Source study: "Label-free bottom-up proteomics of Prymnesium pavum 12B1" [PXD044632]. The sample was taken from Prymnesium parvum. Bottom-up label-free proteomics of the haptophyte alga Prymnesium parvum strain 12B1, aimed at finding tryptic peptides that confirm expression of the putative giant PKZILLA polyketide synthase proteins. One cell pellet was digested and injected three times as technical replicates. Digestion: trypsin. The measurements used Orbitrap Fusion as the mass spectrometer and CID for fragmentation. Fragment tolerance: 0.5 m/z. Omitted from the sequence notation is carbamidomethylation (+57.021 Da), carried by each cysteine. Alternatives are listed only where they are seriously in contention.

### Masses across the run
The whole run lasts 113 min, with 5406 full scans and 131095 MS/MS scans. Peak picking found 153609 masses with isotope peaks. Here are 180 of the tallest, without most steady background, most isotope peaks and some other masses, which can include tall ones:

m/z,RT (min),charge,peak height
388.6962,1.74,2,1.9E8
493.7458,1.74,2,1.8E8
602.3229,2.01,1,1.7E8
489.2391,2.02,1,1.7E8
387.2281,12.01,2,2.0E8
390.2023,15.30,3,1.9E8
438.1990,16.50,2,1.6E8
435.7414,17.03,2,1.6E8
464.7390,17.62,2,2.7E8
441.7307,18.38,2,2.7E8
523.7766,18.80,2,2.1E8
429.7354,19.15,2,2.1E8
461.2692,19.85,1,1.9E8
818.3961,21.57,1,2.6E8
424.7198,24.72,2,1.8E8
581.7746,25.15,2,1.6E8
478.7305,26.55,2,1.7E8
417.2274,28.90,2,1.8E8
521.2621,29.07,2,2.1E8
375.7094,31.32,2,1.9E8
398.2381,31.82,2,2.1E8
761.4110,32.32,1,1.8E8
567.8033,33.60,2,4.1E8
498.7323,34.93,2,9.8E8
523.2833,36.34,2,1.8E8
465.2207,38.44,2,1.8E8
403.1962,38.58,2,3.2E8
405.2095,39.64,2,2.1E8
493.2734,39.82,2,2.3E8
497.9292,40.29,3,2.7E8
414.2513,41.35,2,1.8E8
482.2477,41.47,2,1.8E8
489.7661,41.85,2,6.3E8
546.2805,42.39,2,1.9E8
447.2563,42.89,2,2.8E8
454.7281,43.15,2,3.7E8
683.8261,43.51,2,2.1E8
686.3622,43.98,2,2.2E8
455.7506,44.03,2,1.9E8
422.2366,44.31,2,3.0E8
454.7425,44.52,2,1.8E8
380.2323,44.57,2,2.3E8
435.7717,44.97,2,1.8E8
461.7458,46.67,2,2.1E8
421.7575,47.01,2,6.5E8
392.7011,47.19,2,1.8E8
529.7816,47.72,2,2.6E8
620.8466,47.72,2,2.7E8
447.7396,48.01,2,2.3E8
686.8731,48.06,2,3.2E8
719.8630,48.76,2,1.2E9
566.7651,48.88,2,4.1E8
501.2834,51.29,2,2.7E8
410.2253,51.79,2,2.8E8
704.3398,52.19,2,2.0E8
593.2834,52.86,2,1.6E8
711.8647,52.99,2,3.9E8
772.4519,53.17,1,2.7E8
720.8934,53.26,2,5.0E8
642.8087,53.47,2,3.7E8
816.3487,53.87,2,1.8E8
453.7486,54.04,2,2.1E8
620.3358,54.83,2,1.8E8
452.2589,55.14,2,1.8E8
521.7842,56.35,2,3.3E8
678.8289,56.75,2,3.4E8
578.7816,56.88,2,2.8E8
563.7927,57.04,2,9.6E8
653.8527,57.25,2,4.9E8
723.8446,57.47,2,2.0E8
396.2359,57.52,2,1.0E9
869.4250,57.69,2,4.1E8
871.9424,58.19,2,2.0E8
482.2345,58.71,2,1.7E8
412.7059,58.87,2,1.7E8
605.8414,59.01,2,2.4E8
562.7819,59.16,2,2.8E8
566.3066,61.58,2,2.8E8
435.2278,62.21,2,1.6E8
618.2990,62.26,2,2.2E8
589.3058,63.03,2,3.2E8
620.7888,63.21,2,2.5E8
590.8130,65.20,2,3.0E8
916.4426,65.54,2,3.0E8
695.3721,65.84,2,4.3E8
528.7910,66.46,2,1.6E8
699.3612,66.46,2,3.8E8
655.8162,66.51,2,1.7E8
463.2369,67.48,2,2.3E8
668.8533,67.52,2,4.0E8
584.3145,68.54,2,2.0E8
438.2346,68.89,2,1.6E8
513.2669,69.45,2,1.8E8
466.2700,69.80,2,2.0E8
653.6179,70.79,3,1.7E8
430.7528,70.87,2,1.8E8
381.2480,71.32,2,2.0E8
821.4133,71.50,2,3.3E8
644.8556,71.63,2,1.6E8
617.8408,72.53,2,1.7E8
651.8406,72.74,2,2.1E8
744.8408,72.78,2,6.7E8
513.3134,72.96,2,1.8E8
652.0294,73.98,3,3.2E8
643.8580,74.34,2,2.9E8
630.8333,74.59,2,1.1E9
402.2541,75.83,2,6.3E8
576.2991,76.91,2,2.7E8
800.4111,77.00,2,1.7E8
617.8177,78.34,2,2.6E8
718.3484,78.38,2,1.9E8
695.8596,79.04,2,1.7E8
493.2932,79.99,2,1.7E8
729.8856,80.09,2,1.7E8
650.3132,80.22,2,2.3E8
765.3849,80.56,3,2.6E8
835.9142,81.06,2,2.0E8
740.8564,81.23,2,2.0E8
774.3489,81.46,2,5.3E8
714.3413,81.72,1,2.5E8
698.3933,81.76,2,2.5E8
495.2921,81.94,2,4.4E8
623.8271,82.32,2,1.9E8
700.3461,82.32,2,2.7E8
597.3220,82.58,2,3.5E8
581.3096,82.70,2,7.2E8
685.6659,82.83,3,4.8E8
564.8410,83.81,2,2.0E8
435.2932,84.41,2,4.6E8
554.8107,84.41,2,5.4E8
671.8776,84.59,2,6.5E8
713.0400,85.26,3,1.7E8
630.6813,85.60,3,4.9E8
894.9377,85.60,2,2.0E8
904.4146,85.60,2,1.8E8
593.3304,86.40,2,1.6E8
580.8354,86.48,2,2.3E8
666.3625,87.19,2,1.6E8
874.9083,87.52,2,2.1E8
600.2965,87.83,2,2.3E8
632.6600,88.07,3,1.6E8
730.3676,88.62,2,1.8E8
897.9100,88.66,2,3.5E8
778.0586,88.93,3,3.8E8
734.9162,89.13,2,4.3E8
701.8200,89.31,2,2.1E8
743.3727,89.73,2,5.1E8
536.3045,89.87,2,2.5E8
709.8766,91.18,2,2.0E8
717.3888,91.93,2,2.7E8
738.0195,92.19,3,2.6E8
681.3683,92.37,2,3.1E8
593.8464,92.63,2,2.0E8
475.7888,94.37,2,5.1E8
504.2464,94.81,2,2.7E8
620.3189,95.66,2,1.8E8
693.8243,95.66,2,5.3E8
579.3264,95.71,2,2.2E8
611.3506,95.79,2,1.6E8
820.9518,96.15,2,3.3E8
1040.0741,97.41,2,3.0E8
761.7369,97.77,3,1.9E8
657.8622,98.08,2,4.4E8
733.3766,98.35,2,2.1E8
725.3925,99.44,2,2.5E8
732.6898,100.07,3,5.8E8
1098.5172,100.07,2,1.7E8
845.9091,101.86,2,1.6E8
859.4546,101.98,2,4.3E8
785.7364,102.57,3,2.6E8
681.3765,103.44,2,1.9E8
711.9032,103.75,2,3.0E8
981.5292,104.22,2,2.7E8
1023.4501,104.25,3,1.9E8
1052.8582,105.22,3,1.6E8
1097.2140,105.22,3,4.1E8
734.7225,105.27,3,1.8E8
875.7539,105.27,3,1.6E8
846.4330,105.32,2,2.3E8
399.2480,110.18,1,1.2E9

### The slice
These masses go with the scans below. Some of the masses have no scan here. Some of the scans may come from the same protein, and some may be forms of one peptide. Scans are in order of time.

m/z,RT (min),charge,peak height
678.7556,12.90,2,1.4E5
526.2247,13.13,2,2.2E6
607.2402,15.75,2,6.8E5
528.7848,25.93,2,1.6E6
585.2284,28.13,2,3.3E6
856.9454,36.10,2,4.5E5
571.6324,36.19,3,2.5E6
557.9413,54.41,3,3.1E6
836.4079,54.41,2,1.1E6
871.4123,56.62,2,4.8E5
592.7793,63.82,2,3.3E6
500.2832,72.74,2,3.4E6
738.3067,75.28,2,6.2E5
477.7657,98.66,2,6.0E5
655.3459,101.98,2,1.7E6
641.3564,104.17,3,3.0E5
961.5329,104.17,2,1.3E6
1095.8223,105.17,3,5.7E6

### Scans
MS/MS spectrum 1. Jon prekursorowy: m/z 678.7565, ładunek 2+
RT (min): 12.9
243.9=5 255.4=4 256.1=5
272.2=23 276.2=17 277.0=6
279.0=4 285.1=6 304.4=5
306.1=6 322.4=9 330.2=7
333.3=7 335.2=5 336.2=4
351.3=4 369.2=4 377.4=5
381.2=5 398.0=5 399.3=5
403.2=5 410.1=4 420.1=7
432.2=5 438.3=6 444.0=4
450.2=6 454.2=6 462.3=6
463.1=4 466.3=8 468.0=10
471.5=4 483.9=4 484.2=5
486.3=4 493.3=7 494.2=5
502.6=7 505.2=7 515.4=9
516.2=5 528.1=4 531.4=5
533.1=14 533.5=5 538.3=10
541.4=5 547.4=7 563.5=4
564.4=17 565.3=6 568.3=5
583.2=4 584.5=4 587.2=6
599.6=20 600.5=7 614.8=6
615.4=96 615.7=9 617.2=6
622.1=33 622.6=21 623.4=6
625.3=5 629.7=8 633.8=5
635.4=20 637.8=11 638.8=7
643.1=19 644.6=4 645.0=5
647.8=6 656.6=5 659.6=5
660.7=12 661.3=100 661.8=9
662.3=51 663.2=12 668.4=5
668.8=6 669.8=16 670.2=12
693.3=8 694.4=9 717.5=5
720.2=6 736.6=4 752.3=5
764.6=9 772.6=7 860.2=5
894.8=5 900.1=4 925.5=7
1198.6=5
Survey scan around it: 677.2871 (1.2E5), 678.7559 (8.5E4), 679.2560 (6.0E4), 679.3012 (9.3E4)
Ion assignments: 276.2 [y2 +TR]; 462.3 [y4 +GE]; 622.1 [y5 +C]; 693.3 [y6 +A]; 764.6 [y7 +A]; 1198.6 [y11]; 635.4 [y12^2+ +A]; 669.8 [prec-H2O^2+]
What it could be: {"SAGGCCAACGETR": "probable, 90%"}
From: Peptidylprolyl isomerase (AB1Y20_017017, A0AB34I9P9)

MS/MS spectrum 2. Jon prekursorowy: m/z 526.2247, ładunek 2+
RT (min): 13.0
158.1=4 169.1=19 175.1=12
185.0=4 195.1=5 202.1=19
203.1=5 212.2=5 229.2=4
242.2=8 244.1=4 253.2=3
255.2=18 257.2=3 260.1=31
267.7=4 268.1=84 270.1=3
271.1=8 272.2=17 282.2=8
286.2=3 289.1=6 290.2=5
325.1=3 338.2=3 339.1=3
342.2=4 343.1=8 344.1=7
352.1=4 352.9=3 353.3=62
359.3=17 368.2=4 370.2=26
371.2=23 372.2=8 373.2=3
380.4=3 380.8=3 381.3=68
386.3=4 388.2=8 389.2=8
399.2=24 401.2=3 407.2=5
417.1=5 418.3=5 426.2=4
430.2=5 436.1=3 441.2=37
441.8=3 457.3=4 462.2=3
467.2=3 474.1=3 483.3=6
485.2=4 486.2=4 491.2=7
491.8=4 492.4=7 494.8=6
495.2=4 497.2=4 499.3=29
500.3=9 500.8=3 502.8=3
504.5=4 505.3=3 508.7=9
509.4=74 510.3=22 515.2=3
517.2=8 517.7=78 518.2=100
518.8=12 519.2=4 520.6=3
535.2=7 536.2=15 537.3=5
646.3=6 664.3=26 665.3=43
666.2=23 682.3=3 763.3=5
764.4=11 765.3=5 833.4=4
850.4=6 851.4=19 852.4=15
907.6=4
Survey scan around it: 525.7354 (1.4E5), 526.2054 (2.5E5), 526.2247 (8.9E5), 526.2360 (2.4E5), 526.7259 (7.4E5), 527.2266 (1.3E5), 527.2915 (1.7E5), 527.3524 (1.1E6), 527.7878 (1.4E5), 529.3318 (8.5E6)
Ion assignments: 175.1 [y1 +R]; 535.2 [y4 +ECA]; 268.1 [y4^2+]; 664.3 [y5 +E]; 763.3 [y6 +V]; 850.4 [y7 +S]; 202.1 [b2 +SN]; 289.1 [b3 +S]; 158.1 [y1-NH3]; 229.2 [y2-NH3]; 833.4 [y7-NH3]; 185.0 [b2-NH3]; 271.1 [b3-H2O]; 272.2 [b3-NH3]; 370.2 [b4-H2O]; 499.3 [b5-H2O]; 388.2 [b4 or y3-H2O]; 517.7 [prec-H2O^2+]
What it could be: {"SNSVEECAR": "secure, 99%"}
From: Apple domain-containing protein (AB1Y20_009732, A0AB34K2C5)

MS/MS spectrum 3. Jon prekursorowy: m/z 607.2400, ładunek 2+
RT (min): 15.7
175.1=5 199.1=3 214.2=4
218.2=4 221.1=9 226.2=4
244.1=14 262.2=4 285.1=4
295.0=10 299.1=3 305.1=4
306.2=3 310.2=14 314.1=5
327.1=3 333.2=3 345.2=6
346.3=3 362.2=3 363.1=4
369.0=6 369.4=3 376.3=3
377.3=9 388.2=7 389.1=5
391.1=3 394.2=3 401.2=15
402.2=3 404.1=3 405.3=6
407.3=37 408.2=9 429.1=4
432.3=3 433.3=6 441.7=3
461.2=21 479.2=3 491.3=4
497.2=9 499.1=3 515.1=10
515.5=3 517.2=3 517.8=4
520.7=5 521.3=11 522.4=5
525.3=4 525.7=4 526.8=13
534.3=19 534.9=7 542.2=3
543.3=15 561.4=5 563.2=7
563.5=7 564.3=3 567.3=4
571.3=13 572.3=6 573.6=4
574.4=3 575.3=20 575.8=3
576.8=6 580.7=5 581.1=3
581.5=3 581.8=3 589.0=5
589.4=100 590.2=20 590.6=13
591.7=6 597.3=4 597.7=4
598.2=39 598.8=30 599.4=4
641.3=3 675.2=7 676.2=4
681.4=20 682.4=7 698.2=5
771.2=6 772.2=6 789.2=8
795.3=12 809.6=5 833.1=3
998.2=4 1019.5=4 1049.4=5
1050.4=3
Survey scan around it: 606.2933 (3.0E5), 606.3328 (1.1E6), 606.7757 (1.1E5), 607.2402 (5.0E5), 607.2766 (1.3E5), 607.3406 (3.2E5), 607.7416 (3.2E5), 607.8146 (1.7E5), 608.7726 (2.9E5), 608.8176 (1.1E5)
Ion assignments: 310.2 [y2 +YK]; 407.3 [y3 +P]; 521.3 [y4 +N]; 681.4 [y5 +C]; 795.3 [y6 +N]; 199.1 [b2-H2O]; 314.1 [b3-H2O]; 401.2 [b4-H2O]; 515.1 [b5-H2O]; 675.2 [b6-H2O]; 789.2 [b7-H2O]; 1049.4 [b9-H2O]; 391.1 [a4]; 598.2 [prec-H2O^2+]; 402.2 [b4-H2O 13C]; 408.2 [y3 13C]; 682.4 [y5 13C]
What it could be: {"ESDSNCNPYK": "secure, 99%"}
From: Apple domain-containing protein (AB1Y20_009732, A0AB34K2C5)

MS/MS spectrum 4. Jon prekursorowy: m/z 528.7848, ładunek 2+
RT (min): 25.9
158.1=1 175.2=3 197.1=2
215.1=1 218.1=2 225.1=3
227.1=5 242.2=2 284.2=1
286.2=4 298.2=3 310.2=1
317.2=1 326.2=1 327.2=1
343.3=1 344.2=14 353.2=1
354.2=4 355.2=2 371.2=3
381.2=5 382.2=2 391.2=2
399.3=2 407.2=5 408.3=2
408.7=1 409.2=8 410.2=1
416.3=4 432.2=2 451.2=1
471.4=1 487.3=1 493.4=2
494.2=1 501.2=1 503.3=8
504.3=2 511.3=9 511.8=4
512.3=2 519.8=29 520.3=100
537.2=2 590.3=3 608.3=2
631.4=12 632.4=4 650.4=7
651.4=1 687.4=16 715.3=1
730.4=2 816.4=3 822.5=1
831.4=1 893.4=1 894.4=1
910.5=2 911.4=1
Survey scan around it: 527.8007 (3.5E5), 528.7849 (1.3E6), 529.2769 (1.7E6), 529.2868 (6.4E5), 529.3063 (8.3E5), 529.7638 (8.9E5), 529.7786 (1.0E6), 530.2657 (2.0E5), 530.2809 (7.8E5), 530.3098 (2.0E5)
Ion assignments: 503.3 [y5]; 631.4 [y6 +Q]; 730.4 [y7 +V]; 416.3 [y8^2+ +T]; 409.2 [b4-NH3]; 537.2 [b5-NH3]; 519.8 [prec-H2O^2+]; 410.2 [b4-NH3 13C]; 504.3 [y5 13C]; 632.4 [y6 13C]
What it could be: {"QPTVQADVAK": "secure, 99%"}
From: U-box domain-containing protein (AB1Y20_000925, A0AB34K825)

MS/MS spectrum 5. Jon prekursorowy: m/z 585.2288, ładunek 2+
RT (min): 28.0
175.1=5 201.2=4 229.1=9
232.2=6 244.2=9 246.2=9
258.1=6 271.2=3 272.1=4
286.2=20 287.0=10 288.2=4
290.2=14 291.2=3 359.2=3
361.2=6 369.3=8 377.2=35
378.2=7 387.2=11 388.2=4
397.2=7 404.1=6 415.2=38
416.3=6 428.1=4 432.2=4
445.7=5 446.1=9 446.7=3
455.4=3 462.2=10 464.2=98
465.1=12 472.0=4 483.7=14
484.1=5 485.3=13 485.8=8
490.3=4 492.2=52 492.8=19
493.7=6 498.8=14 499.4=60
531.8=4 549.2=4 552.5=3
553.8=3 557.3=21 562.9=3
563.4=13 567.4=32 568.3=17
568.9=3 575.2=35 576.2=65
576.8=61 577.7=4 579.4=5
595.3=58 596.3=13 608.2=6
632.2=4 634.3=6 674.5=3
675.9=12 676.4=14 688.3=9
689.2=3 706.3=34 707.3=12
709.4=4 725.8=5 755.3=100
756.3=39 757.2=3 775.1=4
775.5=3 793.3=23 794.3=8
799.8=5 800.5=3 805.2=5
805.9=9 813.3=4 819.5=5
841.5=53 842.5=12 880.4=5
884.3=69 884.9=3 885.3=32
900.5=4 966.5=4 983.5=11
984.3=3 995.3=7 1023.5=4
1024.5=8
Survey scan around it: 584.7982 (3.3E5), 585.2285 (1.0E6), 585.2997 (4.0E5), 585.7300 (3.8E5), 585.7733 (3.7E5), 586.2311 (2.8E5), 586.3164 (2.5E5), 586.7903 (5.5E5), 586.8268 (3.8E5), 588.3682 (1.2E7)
Ion assignments: 175.1 [y1 +R]; 290.2 [y2 +D]; 377.2 [y3 +S]; 464.2 [y4 +S]; 595.3 [y5 +M]; 755.3 [y6 +C]; 884.3 [y7 +E]; 983.5 [y8 +V]; 492.2 [y8^2+]; 286.2 [b3 +ADV]; 415.2 [b4 +E]; 575.2 [b5 +C]; 706.3 [b6 +M]; 793.3 [b7 +S]; 880.4 [b8 +S]; 995.3 [b9 +D]; 272.1 [y2-H2O]; 359.2 [y3-H2O]; 446.1 [y4-H2O]; 397.2 [b4-H2O]; 557.3 [b5-H2O]; 688.3 [b6-H2O]; 258.1 [a3]; 387.2 [a4]; 576.2 [prec-H2O^2+]; 416.3 [b4 13C]; 465.1 [y4 13C]; 596.3 [y5 13C]; 689.2 [b6-H2O 13C]; 707.3 [b6 13C]; 756.3 [y6 13C]; 794.3 [b7 13C]
What it could be: {"ADVECMSSDR": "secure, 99%"}
From: Apple domain-containing protein (AB1Y20_009732, A0AB34K2C5)

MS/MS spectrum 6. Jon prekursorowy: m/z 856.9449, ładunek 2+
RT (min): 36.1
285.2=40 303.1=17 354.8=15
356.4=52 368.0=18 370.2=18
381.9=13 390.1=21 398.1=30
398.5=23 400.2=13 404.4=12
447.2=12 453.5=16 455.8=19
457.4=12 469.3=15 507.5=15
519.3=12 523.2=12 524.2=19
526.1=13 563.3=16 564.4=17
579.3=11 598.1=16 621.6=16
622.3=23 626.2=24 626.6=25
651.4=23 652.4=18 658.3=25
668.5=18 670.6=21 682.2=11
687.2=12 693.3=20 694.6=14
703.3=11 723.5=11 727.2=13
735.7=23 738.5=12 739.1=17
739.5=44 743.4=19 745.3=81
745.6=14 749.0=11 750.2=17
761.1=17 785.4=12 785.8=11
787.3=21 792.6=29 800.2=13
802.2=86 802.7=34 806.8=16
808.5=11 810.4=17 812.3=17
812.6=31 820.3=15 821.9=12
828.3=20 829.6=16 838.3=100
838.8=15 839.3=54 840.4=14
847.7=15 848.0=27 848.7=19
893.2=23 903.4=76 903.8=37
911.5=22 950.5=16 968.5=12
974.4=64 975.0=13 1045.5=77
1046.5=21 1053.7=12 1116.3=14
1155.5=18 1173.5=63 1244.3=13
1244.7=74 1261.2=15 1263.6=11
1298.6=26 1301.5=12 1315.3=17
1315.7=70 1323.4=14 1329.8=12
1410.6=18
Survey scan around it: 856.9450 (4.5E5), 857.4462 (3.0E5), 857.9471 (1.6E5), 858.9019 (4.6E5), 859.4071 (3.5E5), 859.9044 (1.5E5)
Ion assignments: 303.1 [y2 +KR]; 390.1 [y3 +S]; 519.3 [y4 +E]; 745.3 [y6 +PE]; 802.2 [y7 +G]; 903.4 [y8 +T]; 974.4 [y9 +A]; 1045.5 [y10 +A]; 1173.5 [y11 +Q]; 1244.7 [y12 +A]; 1315.7 [y13 +A]; 285.2 [b4]; 398.1 [b5 +I]; 469.3 [b6 +A]; 668.5 [b8 +AQ]; 739.5 [b9 +A]; 810.4 [b10 +A]; 911.5 [b11 +T]; 968.5 [b12 +G]; 1410.6 [b16]; 651.4 [b8-NH3]; 950.5 [b12-H2O]; 370.2 [a5]; 848.0 [prec-H2O^2+]; 1046.5 [y10 13C]
What it could be: {"AAAAIAAQAATGPEESKR": "secure, 99%"}
From: U-box domain-containing protein (AB1Y20_000925, A0AB34K825)

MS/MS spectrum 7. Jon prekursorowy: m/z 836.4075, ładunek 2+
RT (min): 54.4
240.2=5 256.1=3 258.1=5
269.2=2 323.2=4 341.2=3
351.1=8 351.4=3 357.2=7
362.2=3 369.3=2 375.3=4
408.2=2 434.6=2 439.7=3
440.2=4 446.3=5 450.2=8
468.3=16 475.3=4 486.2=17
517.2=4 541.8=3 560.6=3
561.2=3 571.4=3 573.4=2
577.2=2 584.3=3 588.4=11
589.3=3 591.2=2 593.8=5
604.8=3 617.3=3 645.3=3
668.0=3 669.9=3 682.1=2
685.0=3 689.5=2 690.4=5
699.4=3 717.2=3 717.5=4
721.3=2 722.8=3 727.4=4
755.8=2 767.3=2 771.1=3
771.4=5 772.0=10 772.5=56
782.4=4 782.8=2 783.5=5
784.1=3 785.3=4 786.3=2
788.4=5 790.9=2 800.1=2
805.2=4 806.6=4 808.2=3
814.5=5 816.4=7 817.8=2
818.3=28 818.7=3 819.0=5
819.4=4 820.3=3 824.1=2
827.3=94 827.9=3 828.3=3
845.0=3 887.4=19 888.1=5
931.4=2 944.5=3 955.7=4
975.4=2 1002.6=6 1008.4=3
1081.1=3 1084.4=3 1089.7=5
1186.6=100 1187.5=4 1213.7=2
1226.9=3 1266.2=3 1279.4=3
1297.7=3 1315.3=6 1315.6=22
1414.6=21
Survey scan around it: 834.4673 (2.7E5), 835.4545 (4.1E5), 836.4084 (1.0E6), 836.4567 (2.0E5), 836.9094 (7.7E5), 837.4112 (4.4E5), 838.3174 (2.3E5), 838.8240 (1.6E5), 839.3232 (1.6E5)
Ion assignments: 375.3 [y3 +AER]; 446.3 [y4 +A]; 588.4 [y6 +AA]; 816.4 [y8 +VE]; 887.4 [y9 +A]; 1002.6 [y10 +D]; 1186.6 [y12 +PS]; 1315.6 [y13 +E]; 1414.6 [y14 +V]; 772.0 [y15^2+ +K]; 258.1 [b2 +EK]; 486.2 [b4 +VE]; 785.3 [b7 +PSD]; 240.2 [b2-H2O]; 468.3 [b4-H2O]; 767.3 [b7-H2O]; 827.3 [prec-H2O^2+]; 589.3 [y6 13C]; 786.3 [b7 13C]; 1187.5 [y12 13C]
What it could be: {"EKVEPSDAVEAAAAER": "secure, 99%"}
From: U-box domain-containing protein (AB1Y20_000925, A0AB34K825)

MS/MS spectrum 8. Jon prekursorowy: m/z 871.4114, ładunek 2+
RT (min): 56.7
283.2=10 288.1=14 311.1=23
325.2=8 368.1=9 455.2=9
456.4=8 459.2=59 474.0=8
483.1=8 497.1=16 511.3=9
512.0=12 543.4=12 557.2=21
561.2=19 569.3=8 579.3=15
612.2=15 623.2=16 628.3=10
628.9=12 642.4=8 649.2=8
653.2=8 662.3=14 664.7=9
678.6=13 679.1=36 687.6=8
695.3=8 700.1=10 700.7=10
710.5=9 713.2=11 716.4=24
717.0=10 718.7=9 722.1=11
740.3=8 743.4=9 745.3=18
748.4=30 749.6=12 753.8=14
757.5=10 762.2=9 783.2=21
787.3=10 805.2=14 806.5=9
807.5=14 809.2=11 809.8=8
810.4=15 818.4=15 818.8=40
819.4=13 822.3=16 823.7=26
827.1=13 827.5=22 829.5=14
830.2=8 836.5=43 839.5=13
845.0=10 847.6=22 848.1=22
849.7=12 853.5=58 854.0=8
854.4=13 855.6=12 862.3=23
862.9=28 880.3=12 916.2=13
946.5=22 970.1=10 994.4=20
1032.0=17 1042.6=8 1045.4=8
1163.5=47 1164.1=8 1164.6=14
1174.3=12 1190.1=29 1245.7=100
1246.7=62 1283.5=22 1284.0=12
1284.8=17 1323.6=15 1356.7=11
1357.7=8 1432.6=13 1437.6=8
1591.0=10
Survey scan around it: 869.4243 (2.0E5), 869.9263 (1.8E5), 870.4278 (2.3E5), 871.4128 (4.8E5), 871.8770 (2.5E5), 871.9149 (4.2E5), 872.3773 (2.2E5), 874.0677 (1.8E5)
Ion assignments: 459.2 [y4]; 748.4 [y7 +SSD]; 847.6 [y8 +V]; 946.5 [y9 +V]; 1245.7 [y12 +PSD]; 716.4 [y14^2+ +GE]; 311.1 [b2 +YF]; 368.1 [b3 +G]; 497.1 [b4 +E]; 994.4 [b9]; 1283.5 [b12 +SSD]; 557.2 [y5-NH3]; 829.5 [y8-H2O]; 283.2 [a2]; 653.2 [a6]; 862.3 [prec-H2O^2+]; 749.6 [y7 13C]; 1246.7 [y12 13C]
What it could be: {"YFGEPSDVVSSDPSKK": "probable, 90%"}
From: U-box domain-containing protein (AB1Y20_000925, A0AB34K825)

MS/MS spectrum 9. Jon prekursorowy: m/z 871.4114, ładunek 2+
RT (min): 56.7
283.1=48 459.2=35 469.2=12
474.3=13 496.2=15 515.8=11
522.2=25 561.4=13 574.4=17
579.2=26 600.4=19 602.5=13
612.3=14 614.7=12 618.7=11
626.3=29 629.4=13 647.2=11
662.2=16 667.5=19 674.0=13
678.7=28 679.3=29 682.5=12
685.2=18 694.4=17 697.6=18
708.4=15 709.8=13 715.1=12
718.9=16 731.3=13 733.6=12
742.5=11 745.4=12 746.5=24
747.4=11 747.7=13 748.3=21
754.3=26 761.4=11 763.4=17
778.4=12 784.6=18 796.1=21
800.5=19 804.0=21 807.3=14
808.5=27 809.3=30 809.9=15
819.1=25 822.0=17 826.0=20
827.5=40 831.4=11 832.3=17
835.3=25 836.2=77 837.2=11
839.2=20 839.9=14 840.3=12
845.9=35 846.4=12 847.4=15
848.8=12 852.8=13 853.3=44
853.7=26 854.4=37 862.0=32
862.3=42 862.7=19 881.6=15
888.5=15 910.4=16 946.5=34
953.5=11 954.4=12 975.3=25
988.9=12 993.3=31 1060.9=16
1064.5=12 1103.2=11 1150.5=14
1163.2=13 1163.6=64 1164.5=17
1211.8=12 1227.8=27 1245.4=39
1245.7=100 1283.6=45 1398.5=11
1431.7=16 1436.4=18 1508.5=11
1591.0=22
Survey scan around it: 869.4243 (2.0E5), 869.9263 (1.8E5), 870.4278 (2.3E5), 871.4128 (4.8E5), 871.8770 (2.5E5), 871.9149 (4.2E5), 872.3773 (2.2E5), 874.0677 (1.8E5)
Same precursor as scan 8 and at about the same time. Shared peaks include that scan's b12, y4, y7, y8, y9 and y12.
Ion assignments: 459.2 [y4]; 574.4 [y5 +D]; 748.3 [y7 +SS]; 847.4 [y8 +V]; 946.5 [y9 +V]; 1245.7 [y12 +PSD]; 1431.7 [y14 +GE]; 796.1 [b7]; 1283.6 [b12]; 778.4 [b7-H2O]; 1150.5 [b11-H2O]; 283.1 [a2]; 469.2 [a4]; 862.3 [prec-H2O^2+]
What it could be: {"YFGEPSDVVSSDPSKK": "probable, 90%"}
From: U-box domain-containing protein (AB1Y20_000925, A0AB34K825)

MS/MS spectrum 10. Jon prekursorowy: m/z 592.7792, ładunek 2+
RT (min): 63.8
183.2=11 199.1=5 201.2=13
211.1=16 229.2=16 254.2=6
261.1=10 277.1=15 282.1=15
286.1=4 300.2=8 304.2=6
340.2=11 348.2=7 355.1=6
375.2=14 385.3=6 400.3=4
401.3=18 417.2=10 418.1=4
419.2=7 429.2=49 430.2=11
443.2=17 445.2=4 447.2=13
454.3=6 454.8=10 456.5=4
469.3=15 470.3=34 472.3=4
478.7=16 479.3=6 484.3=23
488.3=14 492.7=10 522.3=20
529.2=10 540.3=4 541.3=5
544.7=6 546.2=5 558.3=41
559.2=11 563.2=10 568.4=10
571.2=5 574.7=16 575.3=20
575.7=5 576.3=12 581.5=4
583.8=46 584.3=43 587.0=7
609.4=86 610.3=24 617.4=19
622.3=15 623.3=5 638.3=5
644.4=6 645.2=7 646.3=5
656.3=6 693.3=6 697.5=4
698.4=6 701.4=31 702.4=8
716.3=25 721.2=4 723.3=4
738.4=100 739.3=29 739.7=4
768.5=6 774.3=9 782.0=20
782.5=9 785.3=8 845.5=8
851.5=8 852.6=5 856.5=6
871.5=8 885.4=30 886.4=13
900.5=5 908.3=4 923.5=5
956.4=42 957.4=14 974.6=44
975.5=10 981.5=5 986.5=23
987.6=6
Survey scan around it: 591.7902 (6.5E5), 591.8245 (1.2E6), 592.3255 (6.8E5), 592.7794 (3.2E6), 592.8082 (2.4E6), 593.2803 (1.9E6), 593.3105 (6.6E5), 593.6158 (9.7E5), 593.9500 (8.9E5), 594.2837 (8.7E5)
Ion assignments: 261.1 [y3 +GGK]; 375.2 [y4 +N]; 522.3 [y5 +F]; 609.4 [y6 +S]; 738.4 [y7 +E]; 885.4 [y8 +F]; 443.2 [y8^2+]; 956.4 [y9 +A]; 478.7 [y9^2+]; 229.2 [b2 +EV]; 300.2 [b3 +A]; 447.2 [b4 +F]; 981.5 [b9]; 211.1 [b2-H2O]; 282.1 [b3-H2O]; 429.2 [b4-H2O]; 558.3 [b5-H2O]; 201.2 [a2]; 419.2 [a4]; 583.8 [prec-H2O^2+]; 430.2 [b4-H2O 13C]; 559.2 [b5-H2O 13C]; 610.3 [y6 13C]; 739.3 [y7 13C]; 886.4 [y8 13C]; 957.4 [y9 13C]
What it could be: {"EVAFESFNGGK": "secure, 99%"}
From: Apple domain-containing protein (AB1Y20_009732, A0AB34K2C5)

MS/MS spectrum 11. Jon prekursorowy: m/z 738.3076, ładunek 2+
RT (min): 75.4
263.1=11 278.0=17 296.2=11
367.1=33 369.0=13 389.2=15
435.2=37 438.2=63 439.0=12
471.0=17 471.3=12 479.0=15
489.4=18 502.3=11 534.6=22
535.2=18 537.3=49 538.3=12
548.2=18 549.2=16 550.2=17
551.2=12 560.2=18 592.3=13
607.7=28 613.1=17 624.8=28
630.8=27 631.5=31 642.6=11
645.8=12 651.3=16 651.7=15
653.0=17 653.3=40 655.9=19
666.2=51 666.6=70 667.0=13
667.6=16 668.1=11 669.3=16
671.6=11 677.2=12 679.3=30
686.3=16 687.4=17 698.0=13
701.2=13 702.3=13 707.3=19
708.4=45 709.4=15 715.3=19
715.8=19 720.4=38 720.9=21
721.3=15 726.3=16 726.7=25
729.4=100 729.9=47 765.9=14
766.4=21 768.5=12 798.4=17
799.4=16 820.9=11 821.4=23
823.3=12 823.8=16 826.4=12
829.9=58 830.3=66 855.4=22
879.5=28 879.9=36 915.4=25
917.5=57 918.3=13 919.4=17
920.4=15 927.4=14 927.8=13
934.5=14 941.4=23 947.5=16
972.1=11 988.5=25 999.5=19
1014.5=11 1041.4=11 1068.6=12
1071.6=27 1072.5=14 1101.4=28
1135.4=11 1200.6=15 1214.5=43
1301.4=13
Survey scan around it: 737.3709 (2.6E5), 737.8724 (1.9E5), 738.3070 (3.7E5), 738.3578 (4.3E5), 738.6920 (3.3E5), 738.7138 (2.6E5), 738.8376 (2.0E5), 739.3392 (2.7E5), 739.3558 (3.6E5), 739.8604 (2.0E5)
Ion assignments: 435.2 [y3 +MER]; 548.2 [y4 +I]; 708.4 [y5 +C]; 855.4 [y6 +F]; 1071.6 [y8 +DT]; 1200.6 [y9 +E]; 768.5 [b7]; 1041.4 [b9 +CI]; 502.3 [b5-H2O]; 1301.4 [b11 or y10]; 729.4 [prec-H2O^2+]; 709.4 [y5 13C]; 1072.5 [y8 13C]
What it could be: {"SSTEDTFCIMER": "probable, 90%"}
From: ABM domain-containing protein (AB1Y20_018335, A0AB34JQH7)

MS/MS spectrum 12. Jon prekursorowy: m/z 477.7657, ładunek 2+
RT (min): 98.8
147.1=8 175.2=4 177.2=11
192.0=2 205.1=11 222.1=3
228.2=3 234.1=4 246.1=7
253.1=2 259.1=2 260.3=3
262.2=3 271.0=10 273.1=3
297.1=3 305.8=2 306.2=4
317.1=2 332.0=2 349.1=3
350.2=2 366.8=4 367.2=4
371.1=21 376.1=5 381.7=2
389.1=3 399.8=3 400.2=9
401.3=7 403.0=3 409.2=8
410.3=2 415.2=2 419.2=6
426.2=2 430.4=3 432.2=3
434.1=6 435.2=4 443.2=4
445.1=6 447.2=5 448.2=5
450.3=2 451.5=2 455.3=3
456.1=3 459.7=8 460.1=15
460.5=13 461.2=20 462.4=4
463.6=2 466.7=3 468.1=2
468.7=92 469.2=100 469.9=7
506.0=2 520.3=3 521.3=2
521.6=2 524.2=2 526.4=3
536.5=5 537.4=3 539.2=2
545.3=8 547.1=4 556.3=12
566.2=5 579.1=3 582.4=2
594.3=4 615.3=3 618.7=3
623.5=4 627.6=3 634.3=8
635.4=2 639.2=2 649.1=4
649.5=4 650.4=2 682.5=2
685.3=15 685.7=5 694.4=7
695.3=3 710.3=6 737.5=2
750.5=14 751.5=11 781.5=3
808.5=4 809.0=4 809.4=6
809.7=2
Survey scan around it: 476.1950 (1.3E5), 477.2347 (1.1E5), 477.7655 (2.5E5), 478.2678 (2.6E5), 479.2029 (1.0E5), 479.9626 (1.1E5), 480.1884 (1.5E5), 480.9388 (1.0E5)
Ion assignments: 147.1 [y1 +K]; 260.3 [y2 +L]; 649.5 [y5 +IFE]; 750.5 [y6 +T]; 205.1 [b2 +GF]; 306.2 [b3 +T]; 419.2 [b4 +I]; 566.2 [b5 +F]; 177.2 [a2]; 469.2 [prec-H2O^2+]; 650.4 [y5 13C]
What it could be: {"GFTIFELK": "secure, 99%"}
From: U-box domain-containing protein (AB1Y20_000925, A0AB34K825)

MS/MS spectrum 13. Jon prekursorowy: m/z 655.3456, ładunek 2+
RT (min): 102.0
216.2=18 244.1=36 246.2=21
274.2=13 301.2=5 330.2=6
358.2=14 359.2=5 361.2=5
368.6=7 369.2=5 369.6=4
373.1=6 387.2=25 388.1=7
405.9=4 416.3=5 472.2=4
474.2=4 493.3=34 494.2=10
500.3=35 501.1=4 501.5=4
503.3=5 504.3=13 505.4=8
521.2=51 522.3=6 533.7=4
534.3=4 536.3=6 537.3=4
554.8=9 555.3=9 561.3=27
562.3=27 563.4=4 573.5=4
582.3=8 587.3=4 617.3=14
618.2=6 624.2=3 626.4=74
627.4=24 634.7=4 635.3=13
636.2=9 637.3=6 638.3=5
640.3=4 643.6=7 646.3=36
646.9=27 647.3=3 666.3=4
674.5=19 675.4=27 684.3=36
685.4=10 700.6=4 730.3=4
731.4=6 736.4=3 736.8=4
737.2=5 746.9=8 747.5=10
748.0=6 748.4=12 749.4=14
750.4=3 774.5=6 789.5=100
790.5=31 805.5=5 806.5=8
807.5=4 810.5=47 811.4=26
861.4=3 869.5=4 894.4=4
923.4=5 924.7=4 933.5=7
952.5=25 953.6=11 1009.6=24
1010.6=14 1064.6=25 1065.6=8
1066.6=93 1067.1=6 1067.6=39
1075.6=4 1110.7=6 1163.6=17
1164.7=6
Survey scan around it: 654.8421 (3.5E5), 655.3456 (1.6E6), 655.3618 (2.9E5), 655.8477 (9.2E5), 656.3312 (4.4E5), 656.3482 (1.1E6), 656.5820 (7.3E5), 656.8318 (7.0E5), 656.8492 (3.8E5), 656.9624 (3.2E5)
Ion assignments: 246.2 [y2 +VK]; 416.3 [y4 +GL]; 626.4 [y6 +PL]; 789.5 [y7 +Y]; 952.5 [y8 +Y]; 1009.6 [y9 +G]; 1066.6 [y10 +G]; 244.1 [b2 +GW]; 301.2 [b3 +G]; 358.2 [b4 +G]; 521.2 [b5 +Y]; 684.3 [b6 +Y]; 894.4 [b8 +PL]; 1064.6 [b10 +GL]; 1163.6 [b11 +V]; 503.3 [b5-H2O]; 666.3 [b6-H2O]; 933.5 [b9-H2O]; 216.2 [a2]; 330.2 [a4]; 493.3 [a5]; 923.4 [a9]; 646.3 [prec-H2O^2+]; 522.3 [b5 13C]; 627.4 [y6 13C]; 685.4 [b6 13C]; 790.5 [y7 13C]; 953.6 [y8 13C]; 1010.6 [y9 13C]; 1065.6 [b10 13C]; 1164.7 [b11 13C]
What it could be: {"GWGGYYPLGLVK": "secure, 99%"}
From: Apple domain-containing protein (AB1Y20_009732, A0AB34K2C5)

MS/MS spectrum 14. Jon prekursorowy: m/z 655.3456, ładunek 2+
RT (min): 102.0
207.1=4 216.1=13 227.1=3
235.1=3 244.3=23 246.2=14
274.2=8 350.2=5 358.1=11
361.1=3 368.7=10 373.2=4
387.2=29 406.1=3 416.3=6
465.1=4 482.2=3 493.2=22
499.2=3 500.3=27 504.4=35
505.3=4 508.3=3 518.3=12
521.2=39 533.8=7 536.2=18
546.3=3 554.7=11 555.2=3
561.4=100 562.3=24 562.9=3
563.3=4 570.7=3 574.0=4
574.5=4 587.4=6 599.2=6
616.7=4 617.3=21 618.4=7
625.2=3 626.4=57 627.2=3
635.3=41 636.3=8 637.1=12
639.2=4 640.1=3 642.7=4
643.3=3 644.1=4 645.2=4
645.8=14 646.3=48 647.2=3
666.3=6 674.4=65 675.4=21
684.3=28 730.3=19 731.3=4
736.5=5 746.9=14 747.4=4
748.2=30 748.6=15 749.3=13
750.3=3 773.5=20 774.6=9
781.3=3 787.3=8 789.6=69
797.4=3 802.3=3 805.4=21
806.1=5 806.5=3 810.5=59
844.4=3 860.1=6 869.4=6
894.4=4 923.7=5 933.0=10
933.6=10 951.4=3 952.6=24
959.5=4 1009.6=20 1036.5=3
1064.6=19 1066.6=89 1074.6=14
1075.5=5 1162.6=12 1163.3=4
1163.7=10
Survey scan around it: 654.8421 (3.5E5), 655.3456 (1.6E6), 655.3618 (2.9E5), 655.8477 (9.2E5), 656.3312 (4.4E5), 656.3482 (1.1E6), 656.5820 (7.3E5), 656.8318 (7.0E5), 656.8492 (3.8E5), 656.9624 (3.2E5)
Same precursor as scan 13 and at about the same time. The peaks in common include that scan's b10, y2, y4, y6, y7, y8, y9 and y10.
Ion assignments: 246.2 [y2 +VK]; 416.3 [y4 +GL]; 626.4 [y6 +PL]; 789.6 [y7 +Y]; 952.6 [y8 +Y]; 1009.6 [y9 +G]; 1066.6 [y10 +G]; 533.8 [y10^2+]; 244.3 [b2 +GW]; 358.1 [b4 +GG]; 521.2 [b5 +Y]; 684.3 [b6 +Y]; 781.3 [b7 +P]; 894.4 [b8 +L]; 951.4 [b9 +G]; 1064.6 [b10 +L]; 666.3 [b6-H2O]; 216.1 [a2]; 493.2 [a5]; 1036.5 [a10]; 646.3 [prec-H2O^2+]
What it could be: {"GWGGYYPLGLVK": "secure, 99%"}
From: Apple domain-containing protein (AB1Y20_009732, A0AB34K2C5)

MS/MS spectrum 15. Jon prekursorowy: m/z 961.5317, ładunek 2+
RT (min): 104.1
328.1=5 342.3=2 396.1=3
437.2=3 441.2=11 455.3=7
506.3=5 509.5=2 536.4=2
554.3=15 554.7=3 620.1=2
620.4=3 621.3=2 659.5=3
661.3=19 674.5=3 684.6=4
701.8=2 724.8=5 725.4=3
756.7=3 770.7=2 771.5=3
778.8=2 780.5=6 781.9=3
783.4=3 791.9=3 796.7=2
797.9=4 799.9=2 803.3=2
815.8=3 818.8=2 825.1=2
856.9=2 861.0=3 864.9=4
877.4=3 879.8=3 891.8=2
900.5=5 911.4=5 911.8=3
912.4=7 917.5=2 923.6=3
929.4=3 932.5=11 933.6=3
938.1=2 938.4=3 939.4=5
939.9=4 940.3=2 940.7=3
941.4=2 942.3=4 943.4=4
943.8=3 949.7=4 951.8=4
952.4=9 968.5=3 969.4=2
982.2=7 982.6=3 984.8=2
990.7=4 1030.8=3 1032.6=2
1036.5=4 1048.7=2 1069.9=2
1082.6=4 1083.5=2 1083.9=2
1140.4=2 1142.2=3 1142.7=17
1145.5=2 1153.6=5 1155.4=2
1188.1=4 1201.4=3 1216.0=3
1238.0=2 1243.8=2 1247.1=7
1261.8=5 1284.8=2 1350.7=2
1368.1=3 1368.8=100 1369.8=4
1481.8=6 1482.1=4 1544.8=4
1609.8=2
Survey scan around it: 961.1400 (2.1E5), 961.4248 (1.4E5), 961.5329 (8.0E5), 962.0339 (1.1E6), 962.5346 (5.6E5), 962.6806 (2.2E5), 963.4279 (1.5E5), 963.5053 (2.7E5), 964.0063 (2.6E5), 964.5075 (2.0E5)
Ion assignments: 661.3 [y6]; 932.5 [y9 +GTL]; 1142.7 [y11 +PI]; 1368.8 [y13 +PE]; 1481.8 [y14 +L]; 441.2 [b4]; 554.3 [b5 +L]; 780.5 [b7 +PE]; 990.7 [b9 +PI]; 1261.8 [b12 +GTL]; 1350.7 [y13-H2O]; 536.4 [b5-H2O]; 1243.8 [b12-H2O]; 952.4 [prec-H2O^2+]; 933.6 [y9 13C]; 1369.8 [y13 13C]
What it could be: {"VVEILPEPIGTLPSVCAK": "secure, 99%"}
From: Mannose-P-dolichol utilization defect 1 protein homolog (AB1Y20_010158, A0AB34K837)

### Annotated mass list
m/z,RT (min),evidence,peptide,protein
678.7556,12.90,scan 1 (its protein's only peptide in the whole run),SAGGCCAACGETR,Peptidylprolyl isomerase (A0AB34I9P9) (rests on one peptide)
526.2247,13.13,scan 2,SNSVEECAR,Apple domain-containing protein (A0AB34K2C5)
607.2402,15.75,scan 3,ESDSNCNPYK,Apple domain-containing protein (A0AB34K2C5)
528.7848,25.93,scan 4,QPTVQADVAK,U-box domain-containing protein (A0AB34K825)
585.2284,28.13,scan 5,ADVECMSSDR,Apple domain-containing protein (A0AB34K2C5)
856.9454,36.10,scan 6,AAAAIAAQAATGPEESKR,U-box domain-containing protein (A0AB34K825)
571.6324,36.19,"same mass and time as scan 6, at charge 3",AAAAIAAQAATGPEESKR,U-box domain-containing protein (A0AB34K825)
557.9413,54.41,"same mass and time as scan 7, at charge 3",EKVEPSDAVEAAAAER,U-box domain-containing protein (A0AB34K825)
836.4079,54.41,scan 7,EKVEPSDAVEAAAAER,U-box domain-containing protein (A0AB34K825)
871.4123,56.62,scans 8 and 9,YFGEPSDVVSSDPSKK,U-box domain-containing protein (A0AB34K825)
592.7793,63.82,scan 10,EVAFESFNGGK,Apple domain-containing protein (A0AB34K2C5)
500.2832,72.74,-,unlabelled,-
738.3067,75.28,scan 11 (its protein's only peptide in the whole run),SSTEDTFCIMER,ABM domain-containing protein (A0AB34JQH7) (rests on one peptide)
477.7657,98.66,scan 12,GFTIFELK,U-box domain-containing protein (A0AB34K825)
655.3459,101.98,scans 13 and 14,GWGGYYPLGLVK,Apple domain-containing protein (A0AB34K2C5)
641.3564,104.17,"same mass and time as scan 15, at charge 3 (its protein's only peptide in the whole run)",VVEILPEPIGTLPSVCAK,Mannose-P-dolichol utilization defect 1 protein homolog (A0AB34K837) (rests on one peptide)
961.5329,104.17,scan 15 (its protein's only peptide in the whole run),VVEILPEPIGTLPSVCAK,Mannose-P-dolichol utilization defect 1 protein homolog (A0AB34K837) (rests on one peptide)
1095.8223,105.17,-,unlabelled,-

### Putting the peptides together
- Scans 2, 3, 5, 10, 13 and 14: 5 peptides of Apple domain-containing protein (AB1Y20_009732, A0AB34K2C5). These scans cover residues 30-39, 44-52, 143-152, 213-223 and 413-424 of its 572 residues.
- Scans 4, 6, 7, 8, 9 and 12: 5 peptides of U-box domain-containing protein (AB1Y20_000925, A0AB34K825). These scans cover residues 8-23, 100-107, 153-168, 232-249 and 494-503 of its 907 residues.